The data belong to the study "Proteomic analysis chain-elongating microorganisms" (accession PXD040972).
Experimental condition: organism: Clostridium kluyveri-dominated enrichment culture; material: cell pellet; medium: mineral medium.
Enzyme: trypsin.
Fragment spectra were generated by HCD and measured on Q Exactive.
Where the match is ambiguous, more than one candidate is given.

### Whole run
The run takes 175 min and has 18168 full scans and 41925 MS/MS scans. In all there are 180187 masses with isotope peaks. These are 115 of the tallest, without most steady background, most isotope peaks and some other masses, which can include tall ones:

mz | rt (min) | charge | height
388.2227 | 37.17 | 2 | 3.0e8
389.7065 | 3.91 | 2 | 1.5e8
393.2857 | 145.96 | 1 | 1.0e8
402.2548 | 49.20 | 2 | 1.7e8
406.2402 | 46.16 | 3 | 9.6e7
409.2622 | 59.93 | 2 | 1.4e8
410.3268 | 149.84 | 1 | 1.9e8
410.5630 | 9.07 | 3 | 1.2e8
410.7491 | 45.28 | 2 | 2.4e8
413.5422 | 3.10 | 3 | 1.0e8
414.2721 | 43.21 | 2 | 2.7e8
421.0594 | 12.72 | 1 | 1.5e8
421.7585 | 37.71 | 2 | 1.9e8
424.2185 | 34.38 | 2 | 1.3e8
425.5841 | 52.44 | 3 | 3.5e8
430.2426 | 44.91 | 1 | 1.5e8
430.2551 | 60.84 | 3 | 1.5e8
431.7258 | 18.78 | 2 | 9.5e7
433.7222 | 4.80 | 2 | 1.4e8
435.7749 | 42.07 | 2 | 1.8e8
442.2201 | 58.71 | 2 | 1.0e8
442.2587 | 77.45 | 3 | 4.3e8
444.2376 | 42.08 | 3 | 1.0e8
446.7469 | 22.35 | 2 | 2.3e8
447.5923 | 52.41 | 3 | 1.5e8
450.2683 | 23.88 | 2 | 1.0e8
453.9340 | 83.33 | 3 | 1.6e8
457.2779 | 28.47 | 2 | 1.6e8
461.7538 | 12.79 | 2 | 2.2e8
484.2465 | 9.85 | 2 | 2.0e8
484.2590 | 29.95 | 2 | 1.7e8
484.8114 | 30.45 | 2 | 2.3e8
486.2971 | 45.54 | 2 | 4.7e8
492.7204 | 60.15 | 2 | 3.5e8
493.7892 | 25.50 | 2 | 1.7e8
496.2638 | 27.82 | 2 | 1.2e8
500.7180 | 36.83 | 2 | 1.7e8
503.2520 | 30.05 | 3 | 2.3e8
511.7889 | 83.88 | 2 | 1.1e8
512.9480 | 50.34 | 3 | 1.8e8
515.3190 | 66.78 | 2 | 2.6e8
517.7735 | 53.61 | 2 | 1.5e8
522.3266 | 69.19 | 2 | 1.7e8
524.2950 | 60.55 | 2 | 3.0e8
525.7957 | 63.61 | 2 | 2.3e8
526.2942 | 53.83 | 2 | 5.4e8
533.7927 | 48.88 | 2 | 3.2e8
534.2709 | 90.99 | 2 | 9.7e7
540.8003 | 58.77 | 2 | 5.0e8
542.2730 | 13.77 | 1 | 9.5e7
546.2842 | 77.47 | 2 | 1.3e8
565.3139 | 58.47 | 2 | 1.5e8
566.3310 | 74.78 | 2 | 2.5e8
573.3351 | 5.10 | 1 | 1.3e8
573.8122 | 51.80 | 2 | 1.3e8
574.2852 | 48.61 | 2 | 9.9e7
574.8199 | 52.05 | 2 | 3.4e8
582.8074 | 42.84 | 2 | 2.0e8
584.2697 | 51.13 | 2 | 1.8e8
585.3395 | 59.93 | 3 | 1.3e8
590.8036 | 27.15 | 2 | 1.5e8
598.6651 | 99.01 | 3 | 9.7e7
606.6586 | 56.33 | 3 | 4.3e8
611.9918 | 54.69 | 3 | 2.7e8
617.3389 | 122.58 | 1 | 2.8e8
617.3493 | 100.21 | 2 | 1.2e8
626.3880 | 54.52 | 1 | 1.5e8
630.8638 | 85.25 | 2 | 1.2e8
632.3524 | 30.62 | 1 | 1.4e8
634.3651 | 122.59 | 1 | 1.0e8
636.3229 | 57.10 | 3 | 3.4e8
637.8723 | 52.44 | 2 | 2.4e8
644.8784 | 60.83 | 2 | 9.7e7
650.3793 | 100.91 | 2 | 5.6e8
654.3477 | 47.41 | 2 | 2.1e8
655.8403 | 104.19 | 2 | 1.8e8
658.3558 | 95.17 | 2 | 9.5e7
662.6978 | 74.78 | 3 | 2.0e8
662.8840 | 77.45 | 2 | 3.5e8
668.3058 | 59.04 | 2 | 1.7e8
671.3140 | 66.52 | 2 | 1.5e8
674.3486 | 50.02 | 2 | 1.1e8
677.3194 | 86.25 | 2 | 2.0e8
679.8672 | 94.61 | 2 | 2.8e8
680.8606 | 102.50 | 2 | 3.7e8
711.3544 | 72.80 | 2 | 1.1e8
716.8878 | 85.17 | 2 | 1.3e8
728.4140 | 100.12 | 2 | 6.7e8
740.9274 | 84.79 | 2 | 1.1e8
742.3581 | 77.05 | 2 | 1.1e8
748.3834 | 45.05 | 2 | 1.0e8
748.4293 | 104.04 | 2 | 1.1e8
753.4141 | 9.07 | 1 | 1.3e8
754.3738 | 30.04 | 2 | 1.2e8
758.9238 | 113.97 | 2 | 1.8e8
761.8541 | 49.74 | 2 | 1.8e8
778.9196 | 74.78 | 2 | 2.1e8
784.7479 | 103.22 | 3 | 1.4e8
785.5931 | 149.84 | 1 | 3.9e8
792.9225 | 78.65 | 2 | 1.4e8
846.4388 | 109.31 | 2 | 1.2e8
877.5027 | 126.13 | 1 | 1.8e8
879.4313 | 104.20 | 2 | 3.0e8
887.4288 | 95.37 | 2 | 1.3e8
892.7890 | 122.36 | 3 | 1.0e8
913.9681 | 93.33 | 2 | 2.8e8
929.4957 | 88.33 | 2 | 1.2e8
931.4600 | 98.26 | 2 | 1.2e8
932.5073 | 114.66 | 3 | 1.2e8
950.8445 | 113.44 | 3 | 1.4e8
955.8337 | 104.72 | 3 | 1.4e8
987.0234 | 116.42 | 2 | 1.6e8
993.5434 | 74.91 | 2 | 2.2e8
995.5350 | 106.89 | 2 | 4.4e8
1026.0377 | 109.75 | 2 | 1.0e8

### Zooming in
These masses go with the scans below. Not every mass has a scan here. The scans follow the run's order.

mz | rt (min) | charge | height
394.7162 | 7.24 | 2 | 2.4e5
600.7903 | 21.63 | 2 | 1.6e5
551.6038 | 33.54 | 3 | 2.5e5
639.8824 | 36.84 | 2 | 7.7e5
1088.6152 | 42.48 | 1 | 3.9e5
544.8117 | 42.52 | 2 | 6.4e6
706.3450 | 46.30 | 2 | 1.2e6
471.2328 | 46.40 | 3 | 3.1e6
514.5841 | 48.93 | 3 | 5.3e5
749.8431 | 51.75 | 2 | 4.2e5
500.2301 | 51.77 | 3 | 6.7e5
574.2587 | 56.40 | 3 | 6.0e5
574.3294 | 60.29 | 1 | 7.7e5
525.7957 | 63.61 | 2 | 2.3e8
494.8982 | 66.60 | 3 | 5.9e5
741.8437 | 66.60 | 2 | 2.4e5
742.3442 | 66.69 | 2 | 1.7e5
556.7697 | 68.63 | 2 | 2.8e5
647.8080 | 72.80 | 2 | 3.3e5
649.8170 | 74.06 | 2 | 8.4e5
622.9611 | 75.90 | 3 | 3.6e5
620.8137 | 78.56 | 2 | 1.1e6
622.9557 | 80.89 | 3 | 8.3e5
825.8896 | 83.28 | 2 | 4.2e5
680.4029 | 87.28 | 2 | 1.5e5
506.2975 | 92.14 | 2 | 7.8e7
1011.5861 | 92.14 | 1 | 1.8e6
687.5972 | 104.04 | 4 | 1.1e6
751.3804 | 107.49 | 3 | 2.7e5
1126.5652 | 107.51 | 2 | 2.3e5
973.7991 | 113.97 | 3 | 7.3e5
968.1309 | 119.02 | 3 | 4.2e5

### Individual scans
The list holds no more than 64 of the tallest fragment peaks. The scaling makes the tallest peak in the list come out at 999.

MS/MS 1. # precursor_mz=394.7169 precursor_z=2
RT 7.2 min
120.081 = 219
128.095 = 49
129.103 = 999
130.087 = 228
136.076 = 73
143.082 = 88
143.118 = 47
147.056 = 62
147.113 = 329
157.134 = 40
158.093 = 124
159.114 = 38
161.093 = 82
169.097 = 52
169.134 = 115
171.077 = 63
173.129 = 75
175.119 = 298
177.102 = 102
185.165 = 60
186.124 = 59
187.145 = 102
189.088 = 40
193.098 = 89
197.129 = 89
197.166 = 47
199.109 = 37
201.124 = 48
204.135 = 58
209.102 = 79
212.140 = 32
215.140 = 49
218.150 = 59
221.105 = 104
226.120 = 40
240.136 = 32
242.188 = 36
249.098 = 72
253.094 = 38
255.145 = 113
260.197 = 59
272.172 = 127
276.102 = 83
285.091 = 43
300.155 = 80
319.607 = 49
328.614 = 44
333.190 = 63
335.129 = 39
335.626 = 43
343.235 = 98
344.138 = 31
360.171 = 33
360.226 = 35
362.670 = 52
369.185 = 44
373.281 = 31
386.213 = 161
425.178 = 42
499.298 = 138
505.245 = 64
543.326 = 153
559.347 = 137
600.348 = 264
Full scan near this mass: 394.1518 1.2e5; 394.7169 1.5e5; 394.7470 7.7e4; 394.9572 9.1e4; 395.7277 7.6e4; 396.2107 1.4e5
Candidate sequences:
#1 STTLNPR [fairly high]
Peak annotations: y1-NH3 158.093; a2 161.093; b2-H2O 171.077; y1 175.119; b2 189.088; y2-NH3 255.145; y2 272.172; y3-NH3 369.185; y3 386.213; y4 499.298; y5 600.348

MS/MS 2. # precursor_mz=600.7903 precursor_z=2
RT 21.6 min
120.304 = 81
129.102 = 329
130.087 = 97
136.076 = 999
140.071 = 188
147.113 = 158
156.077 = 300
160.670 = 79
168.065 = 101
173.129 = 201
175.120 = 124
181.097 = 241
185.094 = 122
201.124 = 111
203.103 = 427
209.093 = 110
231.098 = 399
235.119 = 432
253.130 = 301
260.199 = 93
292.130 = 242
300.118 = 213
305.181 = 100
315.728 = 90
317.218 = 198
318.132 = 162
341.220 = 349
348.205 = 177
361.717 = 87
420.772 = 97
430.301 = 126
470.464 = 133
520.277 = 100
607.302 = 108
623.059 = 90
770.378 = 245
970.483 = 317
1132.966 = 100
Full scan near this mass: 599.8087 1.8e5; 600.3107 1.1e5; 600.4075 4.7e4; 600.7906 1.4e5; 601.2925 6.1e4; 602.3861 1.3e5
Candidate sequences:
#1 TESLYSSGAASK [high]
Peak annotations: y1-H2O 129.102; y1-NH3 130.087; imm. Y 136.076; y1 147.113; internal SL-CO 173.129; internal SL 201.124; a2 203.103; b2 231.098; b3-H2O 300.118; y3 305.181; b3 318.132; y6 520.277; y7 607.302; y8 770.378; y10 970.483

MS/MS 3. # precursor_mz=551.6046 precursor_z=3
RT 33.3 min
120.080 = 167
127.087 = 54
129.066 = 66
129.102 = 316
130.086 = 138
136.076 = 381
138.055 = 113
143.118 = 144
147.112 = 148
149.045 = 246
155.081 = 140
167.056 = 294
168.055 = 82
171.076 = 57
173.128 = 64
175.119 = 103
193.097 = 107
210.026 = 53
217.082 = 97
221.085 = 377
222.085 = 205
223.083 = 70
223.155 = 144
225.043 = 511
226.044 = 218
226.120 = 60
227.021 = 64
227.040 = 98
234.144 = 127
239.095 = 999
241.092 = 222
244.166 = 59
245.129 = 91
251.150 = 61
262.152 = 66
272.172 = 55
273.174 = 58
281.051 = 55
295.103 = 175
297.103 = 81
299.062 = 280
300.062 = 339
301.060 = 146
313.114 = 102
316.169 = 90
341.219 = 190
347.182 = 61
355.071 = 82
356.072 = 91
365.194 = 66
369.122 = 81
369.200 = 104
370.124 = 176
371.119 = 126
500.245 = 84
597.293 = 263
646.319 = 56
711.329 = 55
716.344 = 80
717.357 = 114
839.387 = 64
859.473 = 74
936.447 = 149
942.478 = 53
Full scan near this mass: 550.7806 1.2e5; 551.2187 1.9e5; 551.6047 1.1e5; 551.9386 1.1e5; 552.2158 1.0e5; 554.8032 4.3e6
Candidate sequences:
#1 KSGEPFAPGANPMHGR [fairly high]
Peak annotations: imm. F 120.080; y1 175.119; y3 369.200; y4 500.245; y5 597.293; b6 646.319; y6 711.329; b7 717.357; y8 839.387; y9 936.447

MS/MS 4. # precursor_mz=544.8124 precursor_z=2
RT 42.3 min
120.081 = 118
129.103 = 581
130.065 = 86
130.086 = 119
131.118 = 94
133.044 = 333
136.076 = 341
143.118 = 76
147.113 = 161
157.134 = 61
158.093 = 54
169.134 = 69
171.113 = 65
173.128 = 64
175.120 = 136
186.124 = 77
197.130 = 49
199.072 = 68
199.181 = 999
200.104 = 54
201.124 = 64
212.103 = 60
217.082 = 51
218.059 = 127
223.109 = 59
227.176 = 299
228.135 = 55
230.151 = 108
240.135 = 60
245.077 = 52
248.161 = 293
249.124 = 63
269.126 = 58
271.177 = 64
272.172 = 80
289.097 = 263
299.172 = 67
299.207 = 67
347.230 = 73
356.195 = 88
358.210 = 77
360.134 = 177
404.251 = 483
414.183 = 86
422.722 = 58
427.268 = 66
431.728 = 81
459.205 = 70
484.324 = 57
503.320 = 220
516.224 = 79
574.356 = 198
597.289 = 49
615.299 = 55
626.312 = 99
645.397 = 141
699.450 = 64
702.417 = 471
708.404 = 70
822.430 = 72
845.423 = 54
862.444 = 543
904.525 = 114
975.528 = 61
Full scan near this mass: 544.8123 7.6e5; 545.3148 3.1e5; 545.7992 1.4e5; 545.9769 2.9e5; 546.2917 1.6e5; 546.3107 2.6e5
Candidate sequences:
#1 LLC(cam)GAAVGVTK [high]
Peak annotations: y1-H2O 129.103; y1-NH3 130.086; imm. C(cam) 133.044; internal AV-CO 143.118; y1 147.113; internal AV 171.113; internal VT-CO 173.128; a2 199.181; internal GAA 200.104; internal VT 201.124; internal C(cam)G 218.059; b2 227.176; internal AVG 228.135; y2-H2O 230.151; y2 248.161; internal C(cam)GA 289.097; internal GAAV 299.172; y3 347.230; internal C(cam)GAA 360.134; y4 404.251; y9-H2O++ 422.722; y9++ 431.728; y5 503.320; y6 574.356; y7 645.397; y8 702.417; y9-NH3 845.423; y9 862.444; y10 975.528

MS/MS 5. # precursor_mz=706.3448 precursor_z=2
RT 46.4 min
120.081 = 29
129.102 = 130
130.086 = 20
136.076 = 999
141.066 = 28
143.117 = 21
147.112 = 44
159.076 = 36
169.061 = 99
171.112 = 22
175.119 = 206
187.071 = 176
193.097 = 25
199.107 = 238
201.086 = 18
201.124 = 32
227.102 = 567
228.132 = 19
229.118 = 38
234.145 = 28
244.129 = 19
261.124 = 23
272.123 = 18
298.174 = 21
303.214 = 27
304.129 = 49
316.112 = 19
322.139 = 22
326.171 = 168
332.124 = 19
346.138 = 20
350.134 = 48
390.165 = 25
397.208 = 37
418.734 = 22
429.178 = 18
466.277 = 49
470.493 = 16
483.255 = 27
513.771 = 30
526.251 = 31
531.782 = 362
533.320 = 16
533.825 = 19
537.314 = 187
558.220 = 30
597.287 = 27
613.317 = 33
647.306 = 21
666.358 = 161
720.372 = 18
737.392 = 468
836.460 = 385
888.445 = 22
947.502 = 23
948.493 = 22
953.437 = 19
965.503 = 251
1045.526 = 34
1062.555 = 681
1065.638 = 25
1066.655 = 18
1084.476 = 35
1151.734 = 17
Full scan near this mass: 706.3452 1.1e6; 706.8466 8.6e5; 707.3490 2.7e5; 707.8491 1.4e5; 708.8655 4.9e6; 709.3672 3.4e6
Candidate sequences:
#1 EGYPEVAEAYKR [high]
Peak annotations: imm. Y 136.076; internal VA-CO 143.117; a2 159.076; b2-H2O 169.061; internal VA 171.112; y1 175.119; b2 187.071; internal PE-CO 199.107; internal AE 201.086; internal EV-CO 201.124; internal PE 227.102; internal EV 229.118; internal YP 261.124; internal AEA 272.123; y2 303.214; a3 322.139; internal PEV 326.171; b3-H2O 332.124; b3 350.134; internal YPE 390.165; internal PEVA 397.208; y7++ 418.734; b4-H2O 429.178; y3 466.277; y8++ 483.255; internal PEVAE 526.251; y9++ 531.782; y4 537.314; b5-H2O 558.220; internal PEVAEA 597.287; y10++ 613.317; y5 666.358; y6-NH3 720.372; y6 737.392; y7 836.460; y8 965.503; y9-NH3 1045.526; y9 1062.555

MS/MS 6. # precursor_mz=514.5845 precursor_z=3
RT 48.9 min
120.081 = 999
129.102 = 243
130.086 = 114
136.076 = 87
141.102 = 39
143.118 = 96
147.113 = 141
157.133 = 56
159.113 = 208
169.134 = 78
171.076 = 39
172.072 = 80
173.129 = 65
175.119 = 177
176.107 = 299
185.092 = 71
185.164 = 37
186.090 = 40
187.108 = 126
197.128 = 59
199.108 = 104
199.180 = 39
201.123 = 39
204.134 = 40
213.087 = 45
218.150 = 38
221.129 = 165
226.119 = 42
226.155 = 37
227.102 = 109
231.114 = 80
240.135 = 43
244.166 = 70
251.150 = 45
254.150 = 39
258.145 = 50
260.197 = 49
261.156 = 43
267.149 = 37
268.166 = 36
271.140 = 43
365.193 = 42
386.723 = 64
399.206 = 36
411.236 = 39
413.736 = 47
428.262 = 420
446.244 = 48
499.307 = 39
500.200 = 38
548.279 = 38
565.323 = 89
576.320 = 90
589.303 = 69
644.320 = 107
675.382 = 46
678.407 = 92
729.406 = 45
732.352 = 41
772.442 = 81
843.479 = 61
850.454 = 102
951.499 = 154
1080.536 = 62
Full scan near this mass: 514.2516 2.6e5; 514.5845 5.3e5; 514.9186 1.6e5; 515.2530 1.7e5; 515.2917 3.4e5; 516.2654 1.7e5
Candidate sequences:
#1 FTDPETGDLHPGVR isolated at M+1 [high]
Peak annotations: imm. F 120.081; y1 175.119; internal DP-CO 185.092; internal PE-CO 199.108; internal DP 213.087; a2 221.129; internal PE 227.102; b2-H2O 231.114; internal LH 251.150; internal PGV 254.150; y4-NH3 411.236; y4 428.262; internal PETGD 500.200; y5 565.323; y11++ 589.303; y6 678.407; y8 850.454; y9 951.499; y10 1080.536

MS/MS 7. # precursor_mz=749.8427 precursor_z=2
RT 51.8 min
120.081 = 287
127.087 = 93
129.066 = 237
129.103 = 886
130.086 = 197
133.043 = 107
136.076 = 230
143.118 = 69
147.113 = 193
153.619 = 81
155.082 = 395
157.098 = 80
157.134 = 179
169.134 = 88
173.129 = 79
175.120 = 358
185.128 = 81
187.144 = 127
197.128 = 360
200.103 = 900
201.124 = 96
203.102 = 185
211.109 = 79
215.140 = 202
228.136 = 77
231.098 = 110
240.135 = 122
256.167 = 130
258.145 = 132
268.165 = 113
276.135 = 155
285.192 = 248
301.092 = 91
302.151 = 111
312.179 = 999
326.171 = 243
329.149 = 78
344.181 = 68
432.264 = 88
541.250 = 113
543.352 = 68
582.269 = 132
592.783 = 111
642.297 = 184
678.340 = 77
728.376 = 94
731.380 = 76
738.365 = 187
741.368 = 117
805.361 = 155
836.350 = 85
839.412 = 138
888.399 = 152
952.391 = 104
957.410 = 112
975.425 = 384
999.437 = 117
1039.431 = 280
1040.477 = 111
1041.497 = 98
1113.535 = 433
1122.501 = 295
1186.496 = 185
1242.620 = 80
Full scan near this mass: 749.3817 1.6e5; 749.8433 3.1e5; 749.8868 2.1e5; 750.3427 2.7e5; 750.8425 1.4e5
Candidate sequences:
#1 GAALFSM(ox)YTNDHR [high]
Peak annotations: imm. F 120.081; b2 129.066; imm. Y 136.076; y1 175.120; b3 200.103; internal AAL 256.167; y2 312.179; y4 541.250; y5 642.297; y6 805.361; y7-CH4SO 888.399; y7 952.391; y8-CH4SO 975.425; y8 1039.431; y9-CH4SO 1122.501; y9 1186.496

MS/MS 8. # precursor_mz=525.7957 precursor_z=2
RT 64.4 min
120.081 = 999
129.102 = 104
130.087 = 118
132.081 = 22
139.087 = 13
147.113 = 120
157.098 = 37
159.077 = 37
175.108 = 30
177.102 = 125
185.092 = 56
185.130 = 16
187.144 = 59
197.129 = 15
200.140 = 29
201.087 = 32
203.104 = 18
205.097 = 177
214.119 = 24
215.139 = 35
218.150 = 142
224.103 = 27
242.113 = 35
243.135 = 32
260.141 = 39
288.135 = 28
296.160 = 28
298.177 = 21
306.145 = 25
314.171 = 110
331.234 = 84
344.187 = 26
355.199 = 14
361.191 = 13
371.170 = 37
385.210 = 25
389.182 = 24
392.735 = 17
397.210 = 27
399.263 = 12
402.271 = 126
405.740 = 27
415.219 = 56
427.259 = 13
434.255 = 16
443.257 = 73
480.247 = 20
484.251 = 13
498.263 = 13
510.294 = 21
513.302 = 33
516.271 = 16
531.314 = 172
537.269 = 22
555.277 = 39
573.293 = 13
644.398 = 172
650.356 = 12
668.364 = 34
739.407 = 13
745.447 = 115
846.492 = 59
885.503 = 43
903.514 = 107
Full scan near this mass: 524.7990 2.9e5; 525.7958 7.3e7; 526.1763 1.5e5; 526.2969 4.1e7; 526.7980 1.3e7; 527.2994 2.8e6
Candidate sequences:
#1 FGTTIEALAK [high]
Peak annotations: imm. F 120.081; y1-H2O 129.102; y1-NH3 130.087; y1 147.113; internal GT 159.077; internal TT-CO 175.108; a2 177.102; internal TT-H2O 185.092; internal AL 185.130; internal TI-CO 187.144; internal TI-H2O 197.129; y2-H2O 200.140; internal EA 201.087; internal TT 203.104; b2 205.097; internal TI 215.139; y2 218.150; internal IE 243.135; b3-H2O 288.135; internal IEA-H2O 296.160; b3 306.145; internal IEA 314.171; y3 331.234; internal EALA 385.210; b4-H2O 389.182; y4 402.271; internal TIEA 415.219; internal IEAL 427.259; y9-H2O++ 443.257; y5-H2O 513.302; y5 531.314; y6 644.398; y7 745.447; y8 846.492; y9-H2O 885.503; y9 903.514

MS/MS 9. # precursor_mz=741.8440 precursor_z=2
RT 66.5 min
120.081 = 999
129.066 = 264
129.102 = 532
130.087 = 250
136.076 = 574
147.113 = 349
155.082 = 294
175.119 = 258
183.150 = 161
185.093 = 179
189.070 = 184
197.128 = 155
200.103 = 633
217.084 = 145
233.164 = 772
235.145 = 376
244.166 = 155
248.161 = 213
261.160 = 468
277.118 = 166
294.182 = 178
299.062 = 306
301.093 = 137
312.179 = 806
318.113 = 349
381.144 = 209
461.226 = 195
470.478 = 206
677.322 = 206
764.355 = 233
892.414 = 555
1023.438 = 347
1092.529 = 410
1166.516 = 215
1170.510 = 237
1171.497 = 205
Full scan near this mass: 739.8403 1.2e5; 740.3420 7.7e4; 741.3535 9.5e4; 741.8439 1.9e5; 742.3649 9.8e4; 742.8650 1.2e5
Against scan 7, this peptide measures about 16.00 Da lighter. Recurring here: scan 7's b2, b3, y1 and y2. Moved by the same mass: scan 7's y8 to 1023.438, y9 to 1170.510.
Candidate sequences:
#1 GAALFSMYTNDHR [high]
Peak annotations: imm. F 120.081; b2 129.066; imm. Y 136.076; y1 175.119; b3 200.103; y2 312.179; y8 1023.438; y9 1170.510; b11 1171.497

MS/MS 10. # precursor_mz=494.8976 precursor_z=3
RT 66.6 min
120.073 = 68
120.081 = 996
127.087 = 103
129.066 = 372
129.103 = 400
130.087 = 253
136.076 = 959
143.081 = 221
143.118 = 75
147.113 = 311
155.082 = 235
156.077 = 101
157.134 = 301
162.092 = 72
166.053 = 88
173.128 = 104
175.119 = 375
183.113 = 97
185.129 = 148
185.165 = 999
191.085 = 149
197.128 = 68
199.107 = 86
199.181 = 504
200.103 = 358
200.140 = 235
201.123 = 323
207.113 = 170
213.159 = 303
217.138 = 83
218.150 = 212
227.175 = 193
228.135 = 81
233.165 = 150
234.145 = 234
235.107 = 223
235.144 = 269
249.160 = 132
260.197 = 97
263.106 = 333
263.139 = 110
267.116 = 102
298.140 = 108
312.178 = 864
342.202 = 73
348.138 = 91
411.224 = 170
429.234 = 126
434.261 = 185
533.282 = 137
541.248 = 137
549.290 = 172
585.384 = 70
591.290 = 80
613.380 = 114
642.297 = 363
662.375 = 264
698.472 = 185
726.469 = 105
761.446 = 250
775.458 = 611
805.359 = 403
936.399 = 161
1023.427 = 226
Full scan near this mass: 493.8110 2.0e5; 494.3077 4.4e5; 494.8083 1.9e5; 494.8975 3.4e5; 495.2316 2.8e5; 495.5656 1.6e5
Same neutral mass as scan 9, in a different charge state and at about the same time. The peaks in common include that scan's b2, b3, y1, y2 and y8.
Candidate sequences:
#1 GAALFSMYTNDHR [high]
Peak annotations: imm. F 120.081; b2 129.066; imm. Y 136.076; y1 175.119; b3 200.103; y2 312.178; y4 541.248; y5 642.297; y6 805.359; y7 936.399; y8 1023.427

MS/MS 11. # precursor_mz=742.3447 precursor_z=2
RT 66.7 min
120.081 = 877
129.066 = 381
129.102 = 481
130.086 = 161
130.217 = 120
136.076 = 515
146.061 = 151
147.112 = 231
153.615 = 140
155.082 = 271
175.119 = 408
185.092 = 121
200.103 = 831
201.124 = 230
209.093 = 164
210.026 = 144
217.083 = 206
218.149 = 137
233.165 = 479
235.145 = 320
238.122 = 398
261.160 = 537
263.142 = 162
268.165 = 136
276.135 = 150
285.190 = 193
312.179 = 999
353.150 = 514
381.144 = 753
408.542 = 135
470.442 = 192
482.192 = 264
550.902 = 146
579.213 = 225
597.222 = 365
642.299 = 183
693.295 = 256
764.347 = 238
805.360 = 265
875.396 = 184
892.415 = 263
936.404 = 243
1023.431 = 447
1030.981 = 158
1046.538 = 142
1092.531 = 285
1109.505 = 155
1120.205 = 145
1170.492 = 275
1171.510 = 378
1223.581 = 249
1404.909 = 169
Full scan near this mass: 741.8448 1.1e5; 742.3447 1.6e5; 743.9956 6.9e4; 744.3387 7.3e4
Candidate sequences:
#1 GAALFSMYTNDHR isolated at M+1 [high]
Peak annotations: imm. F 120.081; b2 129.066; imm. Y 136.076; y1 175.119; b3 200.103; y2 312.179; y5 642.299; y6 805.360; y7 936.404; y8 1023.431; y9 1170.492; b11 1171.510

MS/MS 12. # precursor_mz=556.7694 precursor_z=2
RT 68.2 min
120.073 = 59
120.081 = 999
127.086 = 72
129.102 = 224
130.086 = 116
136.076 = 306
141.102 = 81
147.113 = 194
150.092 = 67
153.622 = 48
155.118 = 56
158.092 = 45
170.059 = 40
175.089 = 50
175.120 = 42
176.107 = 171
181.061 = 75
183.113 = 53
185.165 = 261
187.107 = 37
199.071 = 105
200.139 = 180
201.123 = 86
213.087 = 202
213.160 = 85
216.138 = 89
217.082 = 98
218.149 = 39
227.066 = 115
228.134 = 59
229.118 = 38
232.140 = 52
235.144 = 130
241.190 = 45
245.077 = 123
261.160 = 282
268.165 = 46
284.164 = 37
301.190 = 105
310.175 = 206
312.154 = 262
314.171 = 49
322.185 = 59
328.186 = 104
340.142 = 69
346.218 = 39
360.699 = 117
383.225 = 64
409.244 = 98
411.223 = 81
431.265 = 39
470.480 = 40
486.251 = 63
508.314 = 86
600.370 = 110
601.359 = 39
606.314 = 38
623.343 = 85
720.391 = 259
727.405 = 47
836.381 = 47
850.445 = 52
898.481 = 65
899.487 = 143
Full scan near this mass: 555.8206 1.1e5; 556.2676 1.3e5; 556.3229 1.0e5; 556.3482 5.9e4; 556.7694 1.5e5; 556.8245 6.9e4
Candidate sequences:
#1 EDFPDVVYK isolated at M+1 [high]
Peak annotations: imm. F 120.081; y1-H2O 129.102; y1-NH3 130.086; imm. Y 136.076; y1 147.113; internal PD 213.087; a2 217.082; b2-H2O 227.066; b2 245.077; y2 310.175; internal PDV 312.154; internal DVV 314.171; y6++ 360.699; y3 409.244; internal PDVV 411.223; y4 508.314; y5-NH3 606.314; y5 623.343; y6 720.391

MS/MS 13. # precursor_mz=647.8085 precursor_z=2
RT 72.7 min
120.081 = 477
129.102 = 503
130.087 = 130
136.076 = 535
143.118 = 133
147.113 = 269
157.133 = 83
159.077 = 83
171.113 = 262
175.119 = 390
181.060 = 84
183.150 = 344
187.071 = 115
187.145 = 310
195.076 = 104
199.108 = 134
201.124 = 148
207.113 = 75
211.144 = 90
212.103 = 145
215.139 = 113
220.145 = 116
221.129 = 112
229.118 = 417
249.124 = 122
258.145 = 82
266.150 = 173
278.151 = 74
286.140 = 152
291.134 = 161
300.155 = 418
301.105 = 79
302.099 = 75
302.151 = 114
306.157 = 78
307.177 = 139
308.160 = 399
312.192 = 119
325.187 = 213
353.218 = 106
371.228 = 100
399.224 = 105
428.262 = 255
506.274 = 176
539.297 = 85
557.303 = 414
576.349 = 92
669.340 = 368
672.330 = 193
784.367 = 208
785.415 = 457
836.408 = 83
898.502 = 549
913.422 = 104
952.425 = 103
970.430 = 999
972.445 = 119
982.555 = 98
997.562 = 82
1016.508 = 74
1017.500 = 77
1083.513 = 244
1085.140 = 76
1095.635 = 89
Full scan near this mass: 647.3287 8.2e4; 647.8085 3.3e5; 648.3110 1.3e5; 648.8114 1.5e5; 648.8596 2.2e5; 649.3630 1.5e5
Candidate sequences:
#1 NPLGEDYSIMR [high]
Peak annotations: imm. Y 136.076; y1 175.119; b2-NH3 195.076; b2 212.103; internal LGE 300.155; internal GED 302.099; y2 306.157; b3-H2O 307.177; b3-NH3 308.160; b3 325.187; y4 506.274; y5 669.340; y6 784.367; y8-H2O 952.425; y8 970.430; y9 1083.513

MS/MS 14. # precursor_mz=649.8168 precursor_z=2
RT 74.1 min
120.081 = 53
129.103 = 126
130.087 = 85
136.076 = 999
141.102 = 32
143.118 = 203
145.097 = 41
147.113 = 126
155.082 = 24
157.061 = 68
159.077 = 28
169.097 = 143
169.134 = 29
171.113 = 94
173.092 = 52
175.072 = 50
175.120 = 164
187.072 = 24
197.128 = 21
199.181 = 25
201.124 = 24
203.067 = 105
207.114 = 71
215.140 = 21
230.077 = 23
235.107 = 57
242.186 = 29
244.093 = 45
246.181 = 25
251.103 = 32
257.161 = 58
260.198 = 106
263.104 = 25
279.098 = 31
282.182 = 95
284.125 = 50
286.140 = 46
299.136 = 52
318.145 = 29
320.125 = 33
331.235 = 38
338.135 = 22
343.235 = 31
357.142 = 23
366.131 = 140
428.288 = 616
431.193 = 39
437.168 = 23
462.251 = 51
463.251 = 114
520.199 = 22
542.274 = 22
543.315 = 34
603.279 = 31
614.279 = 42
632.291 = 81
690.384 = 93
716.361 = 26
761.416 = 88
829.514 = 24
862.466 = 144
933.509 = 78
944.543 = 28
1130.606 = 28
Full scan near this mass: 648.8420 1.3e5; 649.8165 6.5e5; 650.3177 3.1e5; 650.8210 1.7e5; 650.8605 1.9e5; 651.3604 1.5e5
Candidate sequences:
#1 SDYATAFDPAIK [high]
Peak annotations: imm. F 120.081; y1-H2O 129.103; y1-NH3 130.087; imm. Y 136.076; internal PA-CO 141.102; internal AT-CO 145.097; y1 147.113; internal AT-H2O 155.082; internal PA 169.097; internal AT 173.092; a2 175.072; b2 203.067; internal YA-CO 207.114; internal YA 235.107; y2-H2O 242.186; internal DY-CO 251.103; y2 260.198; internal FD 263.104; internal DY 279.098; internal PAI 282.182; internal DPA 284.125; y3 331.235; a3 338.135; b3 366.131; y4 428.288; internal AFDP 431.193; b4 437.168; y5 543.315; y6 690.384; y7 761.416; y8 862.466; y9 933.509

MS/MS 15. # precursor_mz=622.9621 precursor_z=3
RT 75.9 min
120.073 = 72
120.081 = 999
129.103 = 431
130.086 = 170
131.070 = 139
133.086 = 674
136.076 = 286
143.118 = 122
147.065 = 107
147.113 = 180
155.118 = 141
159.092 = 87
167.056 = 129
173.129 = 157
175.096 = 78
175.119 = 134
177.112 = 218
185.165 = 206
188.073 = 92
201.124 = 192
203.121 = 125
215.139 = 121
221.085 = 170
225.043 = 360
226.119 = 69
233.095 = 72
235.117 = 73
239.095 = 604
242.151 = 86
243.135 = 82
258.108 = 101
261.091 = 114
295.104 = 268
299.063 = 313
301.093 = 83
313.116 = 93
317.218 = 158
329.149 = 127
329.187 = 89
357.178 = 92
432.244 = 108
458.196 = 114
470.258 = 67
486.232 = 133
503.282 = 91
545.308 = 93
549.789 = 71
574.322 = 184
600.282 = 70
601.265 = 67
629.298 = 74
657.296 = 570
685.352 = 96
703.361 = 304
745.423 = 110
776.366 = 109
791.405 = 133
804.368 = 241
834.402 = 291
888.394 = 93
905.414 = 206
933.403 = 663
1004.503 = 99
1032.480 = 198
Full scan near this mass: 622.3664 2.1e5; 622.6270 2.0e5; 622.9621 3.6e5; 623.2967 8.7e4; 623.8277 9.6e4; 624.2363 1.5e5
Candidate sequences:
#1 RAEENGFEVMEAADAVK isolated at M+1 [high]
Peak annotations: imm. F 120.081; y1-H2O 129.103; y1-NH3 130.086; y1 147.113; internal ME-CO 233.095; y5-H2O++ 243.135; internal AAD 258.108; internal ME 261.091; y3 317.218; b6++ 329.149; internal ADAV 357.178; y4 432.244; b8-H2O++ 458.196; b4 486.232; y5 503.282; y6 574.322; a6 629.298; b6 657.296; y7-H2O 685.352; y7 703.361; a7 776.366; b7 804.368; y8 834.402; a8 905.414; b8 933.403; b9 1032.480

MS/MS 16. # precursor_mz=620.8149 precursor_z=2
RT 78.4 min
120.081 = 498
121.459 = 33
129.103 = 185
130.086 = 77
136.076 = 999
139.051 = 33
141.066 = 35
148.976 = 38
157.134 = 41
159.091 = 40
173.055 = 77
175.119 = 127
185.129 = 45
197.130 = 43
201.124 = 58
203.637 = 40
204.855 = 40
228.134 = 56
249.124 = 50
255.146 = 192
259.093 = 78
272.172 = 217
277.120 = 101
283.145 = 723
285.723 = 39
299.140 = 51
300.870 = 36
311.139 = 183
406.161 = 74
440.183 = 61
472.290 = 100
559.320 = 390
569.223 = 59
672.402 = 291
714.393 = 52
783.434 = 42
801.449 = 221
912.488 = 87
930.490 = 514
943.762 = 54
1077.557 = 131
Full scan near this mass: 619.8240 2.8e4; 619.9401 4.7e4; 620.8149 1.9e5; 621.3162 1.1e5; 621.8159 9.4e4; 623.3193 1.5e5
Candidate sequences:
#1 YFEEISSIPR [high]
Peak annotations: imm. F 120.081; imm. Y 136.076; y1 175.119; internal IS 201.124; internal FE-CO 249.124; y2-NH3 255.146; internal EE 259.093; y2 272.172; internal FE 277.120; a2 283.145; b2 311.139; internal FEE 406.161; b3 440.183; y4 472.290; y5 559.320; b4 569.223; y6 672.402; y7-H2O 783.434; y7 801.449; y8-H2O 912.488; y8 930.490; y9 1077.557

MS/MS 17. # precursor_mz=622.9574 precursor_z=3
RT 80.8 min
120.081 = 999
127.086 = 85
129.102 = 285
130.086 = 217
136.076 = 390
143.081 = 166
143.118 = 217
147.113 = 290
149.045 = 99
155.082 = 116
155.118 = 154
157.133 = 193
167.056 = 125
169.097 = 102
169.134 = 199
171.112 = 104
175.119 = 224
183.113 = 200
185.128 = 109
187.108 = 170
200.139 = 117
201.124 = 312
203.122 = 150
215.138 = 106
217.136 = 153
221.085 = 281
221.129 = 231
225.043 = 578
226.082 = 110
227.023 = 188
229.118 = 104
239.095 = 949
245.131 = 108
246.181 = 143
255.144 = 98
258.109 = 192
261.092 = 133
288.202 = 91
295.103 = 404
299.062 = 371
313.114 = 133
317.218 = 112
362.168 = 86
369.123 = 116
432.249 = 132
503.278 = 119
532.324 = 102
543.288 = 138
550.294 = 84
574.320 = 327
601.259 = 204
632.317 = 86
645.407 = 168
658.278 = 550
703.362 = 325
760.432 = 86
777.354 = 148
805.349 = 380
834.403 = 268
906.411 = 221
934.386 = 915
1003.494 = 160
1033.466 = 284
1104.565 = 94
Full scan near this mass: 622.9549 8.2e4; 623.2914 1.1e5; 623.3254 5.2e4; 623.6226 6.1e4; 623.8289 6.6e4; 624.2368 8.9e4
Candidate sequences:
#1 RAEEN(deam)GFEVMEAADAVK [fairly high]
Peak annotations: imm. F 120.081; y1-H2O 129.102; y1-NH3 130.086; y1 147.113; y2 246.181; internal AAD 258.109; y3 317.218; y4 432.249; y5 503.278; y6 574.320; b5 601.259; b6 658.278; y7 703.362; a7 777.354; b7 805.349; y8 834.403; b8 934.386; b9 1033.466

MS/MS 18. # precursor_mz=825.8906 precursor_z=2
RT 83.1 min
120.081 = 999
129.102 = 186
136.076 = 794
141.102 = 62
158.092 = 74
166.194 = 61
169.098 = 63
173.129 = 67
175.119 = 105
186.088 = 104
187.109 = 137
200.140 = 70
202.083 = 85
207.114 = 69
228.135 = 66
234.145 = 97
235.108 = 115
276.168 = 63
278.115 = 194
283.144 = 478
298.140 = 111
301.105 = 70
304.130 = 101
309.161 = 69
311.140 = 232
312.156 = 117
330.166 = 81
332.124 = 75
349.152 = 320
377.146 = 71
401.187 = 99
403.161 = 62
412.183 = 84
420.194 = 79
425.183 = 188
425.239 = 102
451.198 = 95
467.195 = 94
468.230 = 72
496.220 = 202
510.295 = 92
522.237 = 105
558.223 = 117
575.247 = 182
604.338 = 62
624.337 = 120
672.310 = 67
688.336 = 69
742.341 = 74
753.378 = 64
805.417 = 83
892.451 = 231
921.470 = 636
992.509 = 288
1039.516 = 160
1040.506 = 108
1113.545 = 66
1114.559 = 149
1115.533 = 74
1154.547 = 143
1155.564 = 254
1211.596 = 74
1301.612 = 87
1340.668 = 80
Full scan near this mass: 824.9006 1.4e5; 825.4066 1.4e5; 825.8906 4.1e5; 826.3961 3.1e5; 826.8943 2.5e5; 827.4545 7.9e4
Candidate sequences:
#1 FSNFDFSSNTNITR isolated at M+1 [fairly high]
Peak annotations: imm. F 120.081; y1-NH3 158.092; y1 175.119; a2 207.114; b2 235.108; y2 276.168; b3-NH3 332.124; b3 349.152; internal NFD 377.146; b4 496.220; y5 604.338; y7 805.417; y8 892.451; y9 1039.516; y10 1154.547; y11 1301.612

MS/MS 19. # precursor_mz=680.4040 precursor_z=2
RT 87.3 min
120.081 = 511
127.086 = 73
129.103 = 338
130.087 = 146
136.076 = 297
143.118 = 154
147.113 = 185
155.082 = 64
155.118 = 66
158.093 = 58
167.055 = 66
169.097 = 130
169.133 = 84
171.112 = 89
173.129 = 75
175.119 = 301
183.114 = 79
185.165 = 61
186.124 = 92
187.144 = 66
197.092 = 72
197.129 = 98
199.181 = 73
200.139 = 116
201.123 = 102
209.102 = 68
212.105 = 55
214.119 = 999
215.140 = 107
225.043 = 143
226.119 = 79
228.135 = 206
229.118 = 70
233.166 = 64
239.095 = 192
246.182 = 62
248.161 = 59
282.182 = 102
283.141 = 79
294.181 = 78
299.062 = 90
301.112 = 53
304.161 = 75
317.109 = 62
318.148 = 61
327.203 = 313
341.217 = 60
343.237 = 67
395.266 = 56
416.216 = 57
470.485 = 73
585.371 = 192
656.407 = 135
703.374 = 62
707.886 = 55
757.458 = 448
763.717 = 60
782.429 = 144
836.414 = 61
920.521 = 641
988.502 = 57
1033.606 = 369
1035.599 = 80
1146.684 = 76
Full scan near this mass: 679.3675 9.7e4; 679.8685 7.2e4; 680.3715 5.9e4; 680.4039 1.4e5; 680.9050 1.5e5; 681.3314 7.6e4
Candidate sequences:
#1 VNILYTAPTVIR [high]
Peak annotations: imm. Y 136.076; y1-NH3 158.093; internal AP 169.097; internal TV-CO 173.129; y1 175.119; internal TV-H2O 183.114; a2 186.124; b2-NH3 197.092; internal NI-CO 200.139; internal TV 201.123; b2 214.119; internal NI 228.135; b3 327.203; internal NIL 341.217; y5 585.371; y6 656.407; y7 757.458; y8 920.521; y9 1033.606; y10 1146.684

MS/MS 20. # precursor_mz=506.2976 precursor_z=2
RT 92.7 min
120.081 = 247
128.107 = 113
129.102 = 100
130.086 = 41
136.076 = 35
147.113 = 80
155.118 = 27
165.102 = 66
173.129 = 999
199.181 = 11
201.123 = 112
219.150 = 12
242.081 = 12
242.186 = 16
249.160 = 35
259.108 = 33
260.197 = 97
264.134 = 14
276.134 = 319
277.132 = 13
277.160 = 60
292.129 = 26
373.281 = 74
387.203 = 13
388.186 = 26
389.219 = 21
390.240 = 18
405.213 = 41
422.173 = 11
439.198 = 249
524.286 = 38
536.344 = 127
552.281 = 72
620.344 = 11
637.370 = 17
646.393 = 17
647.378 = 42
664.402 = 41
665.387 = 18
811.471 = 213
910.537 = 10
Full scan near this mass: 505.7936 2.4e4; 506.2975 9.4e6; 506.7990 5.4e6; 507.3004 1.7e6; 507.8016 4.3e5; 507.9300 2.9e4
Candidate sequences:
#1 TVFQYLLK [high]
Peak annotations: imm. F 120.081; y1-H2O 129.102; y1-NH3 130.086; imm. Y 136.076; y1 147.113; a2 173.129; b2 201.123; y2-H2O 242.186; y2 260.197; internal QY-CO 264.134; internal FQ 276.134; internal QY 292.129; y3 373.281; internal YLL 390.240; internal QYL 405.213; internal FQY 439.198; y4 536.344; internal FQYL 552.281; y5-NH3 647.378; y5 664.402; y6 811.471; y7 910.537

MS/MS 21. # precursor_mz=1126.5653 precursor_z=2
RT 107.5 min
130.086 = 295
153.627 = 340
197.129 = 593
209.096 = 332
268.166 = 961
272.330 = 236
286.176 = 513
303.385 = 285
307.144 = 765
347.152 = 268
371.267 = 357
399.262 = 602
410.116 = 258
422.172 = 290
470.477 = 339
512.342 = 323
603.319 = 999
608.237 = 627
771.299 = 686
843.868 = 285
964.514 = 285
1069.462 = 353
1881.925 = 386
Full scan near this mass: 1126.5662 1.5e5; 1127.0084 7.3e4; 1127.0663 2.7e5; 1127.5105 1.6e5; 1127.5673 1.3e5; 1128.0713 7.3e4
Candidate sequences:
#1 LTAILTNLQNTAQVYADDC(cam)K [fairly high]
Peak annotations: y1-NH3 130.086; b2-H2O 197.129; b3-H2O 268.166; b3 286.176; y2 307.144; a4 371.267; b4 399.262; y3 422.172; b5 512.342; y5 608.237; y6 771.299; y9 1069.462

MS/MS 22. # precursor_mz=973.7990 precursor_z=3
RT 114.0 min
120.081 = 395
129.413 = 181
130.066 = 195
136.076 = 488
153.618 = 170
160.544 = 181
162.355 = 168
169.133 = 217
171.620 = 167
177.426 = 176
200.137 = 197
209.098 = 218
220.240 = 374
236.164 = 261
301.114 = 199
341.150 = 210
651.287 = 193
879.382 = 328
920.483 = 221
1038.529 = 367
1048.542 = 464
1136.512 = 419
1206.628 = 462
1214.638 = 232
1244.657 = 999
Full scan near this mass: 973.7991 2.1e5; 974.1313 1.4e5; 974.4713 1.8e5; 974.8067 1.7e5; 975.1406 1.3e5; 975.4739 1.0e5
Candidate sequences:
#1 HADNNVDLQEFM(ox)IMPVGAPSFTEALR isolated at M+1 [very low]
#2 HADNNVDLQEFMIM(ox)PVGAPSFTEALR isolated at M+1 [very low]
The doubt is over which residue is modified.
Peak annotations (first sequence): imm. F 120.081; internal ADN 301.114; b6 651.287; b8 879.382; y8 920.483; y10 1048.542; b10 1136.512; y12 1244.657

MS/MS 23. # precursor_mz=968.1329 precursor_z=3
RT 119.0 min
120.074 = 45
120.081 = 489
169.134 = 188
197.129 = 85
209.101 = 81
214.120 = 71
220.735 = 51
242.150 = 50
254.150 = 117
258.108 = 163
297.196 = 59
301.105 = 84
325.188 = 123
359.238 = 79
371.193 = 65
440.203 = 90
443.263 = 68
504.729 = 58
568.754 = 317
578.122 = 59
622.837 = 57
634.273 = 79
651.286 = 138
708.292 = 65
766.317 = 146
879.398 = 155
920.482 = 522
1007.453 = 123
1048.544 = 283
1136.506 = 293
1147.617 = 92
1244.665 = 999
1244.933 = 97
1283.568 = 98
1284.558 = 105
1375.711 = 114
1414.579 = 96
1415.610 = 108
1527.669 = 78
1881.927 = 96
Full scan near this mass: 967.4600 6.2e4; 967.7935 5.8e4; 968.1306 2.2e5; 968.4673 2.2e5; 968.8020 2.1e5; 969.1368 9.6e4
Candidate sequences:
#1 HADNNVDLQEFMIMPVGAPSFTEALR [high]
Peak annotations: imm. F 120.081; internal PV-CO 169.134; internal PV 197.129; b2 209.101; internal NV 214.120; internal LQ 242.150; internal PVG 254.150; internal QE 258.108; internal PVGA 325.188; y3 359.238; internal LQE 371.193; b8++ 440.203; b10++ 568.754; y12++ 622.837; b6 651.286; b7 766.317; b8 879.398; y8 920.482; b9 1007.453; y10 1048.544; b10 1136.506; y11 1147.617; y12 1244.665; b11 1283.568; y13 1375.711; b13 1527.669

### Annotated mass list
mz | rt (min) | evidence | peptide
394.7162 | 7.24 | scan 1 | STTLNPR
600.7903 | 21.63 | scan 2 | TESLYSSGAASK
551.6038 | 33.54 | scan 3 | KSGEPFAPGANPMHGR
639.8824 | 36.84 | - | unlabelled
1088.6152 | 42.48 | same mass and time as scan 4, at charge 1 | LLC(cam)GAAVGVTK
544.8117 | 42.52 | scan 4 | LLC(cam)GAAVGVTK
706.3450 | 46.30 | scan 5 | EGYPEVAEAYKR
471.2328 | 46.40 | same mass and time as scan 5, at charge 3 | EGYPEVAEAYKR
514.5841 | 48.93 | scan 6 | FTDPETGDLHPGVR isolated at M+1
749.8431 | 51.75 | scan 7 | GAALFSM(ox)YTNDHR
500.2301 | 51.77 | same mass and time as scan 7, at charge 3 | GAALFSM(ox)YTNDHR
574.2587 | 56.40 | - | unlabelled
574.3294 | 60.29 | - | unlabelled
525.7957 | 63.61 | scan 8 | FGTTIEALAK
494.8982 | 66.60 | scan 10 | GAALFSMYTNDHR
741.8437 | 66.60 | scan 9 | GAALFSMYTNDHR
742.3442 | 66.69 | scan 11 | GAALFSMYTNDHR isolated at M+1
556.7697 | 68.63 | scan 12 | EDFPDVVYK isolated at M+1
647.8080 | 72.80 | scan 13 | NPLGEDYSIMR
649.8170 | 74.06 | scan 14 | SDYATAFDPAIK
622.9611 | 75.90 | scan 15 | RAEENGFEVMEAADAVK isolated at M+1
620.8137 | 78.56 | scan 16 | YFEEISSIPR
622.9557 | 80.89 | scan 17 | RAEEN(deam)GFEVMEAADAVK
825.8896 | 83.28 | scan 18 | FSNFDFSSNTNITR isolated at M+1
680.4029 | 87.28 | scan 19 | VNILYTAPTVIR
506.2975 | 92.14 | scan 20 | TVFQYLLK
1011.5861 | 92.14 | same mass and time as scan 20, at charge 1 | TVFQYLLK
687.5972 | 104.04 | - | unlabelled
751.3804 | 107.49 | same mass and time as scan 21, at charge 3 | LTAILTNLQNTAQVYADDC(cam)K
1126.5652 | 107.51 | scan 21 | LTAILTNLQNTAQVYADDC(cam)K
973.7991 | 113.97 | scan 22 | HADNNVDLQEFM(ox)IMPVGAPSFTEALR isolated at M+1 (only a guess)
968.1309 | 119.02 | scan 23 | HADNNVDLQEFMIMPVGAPSFTEALR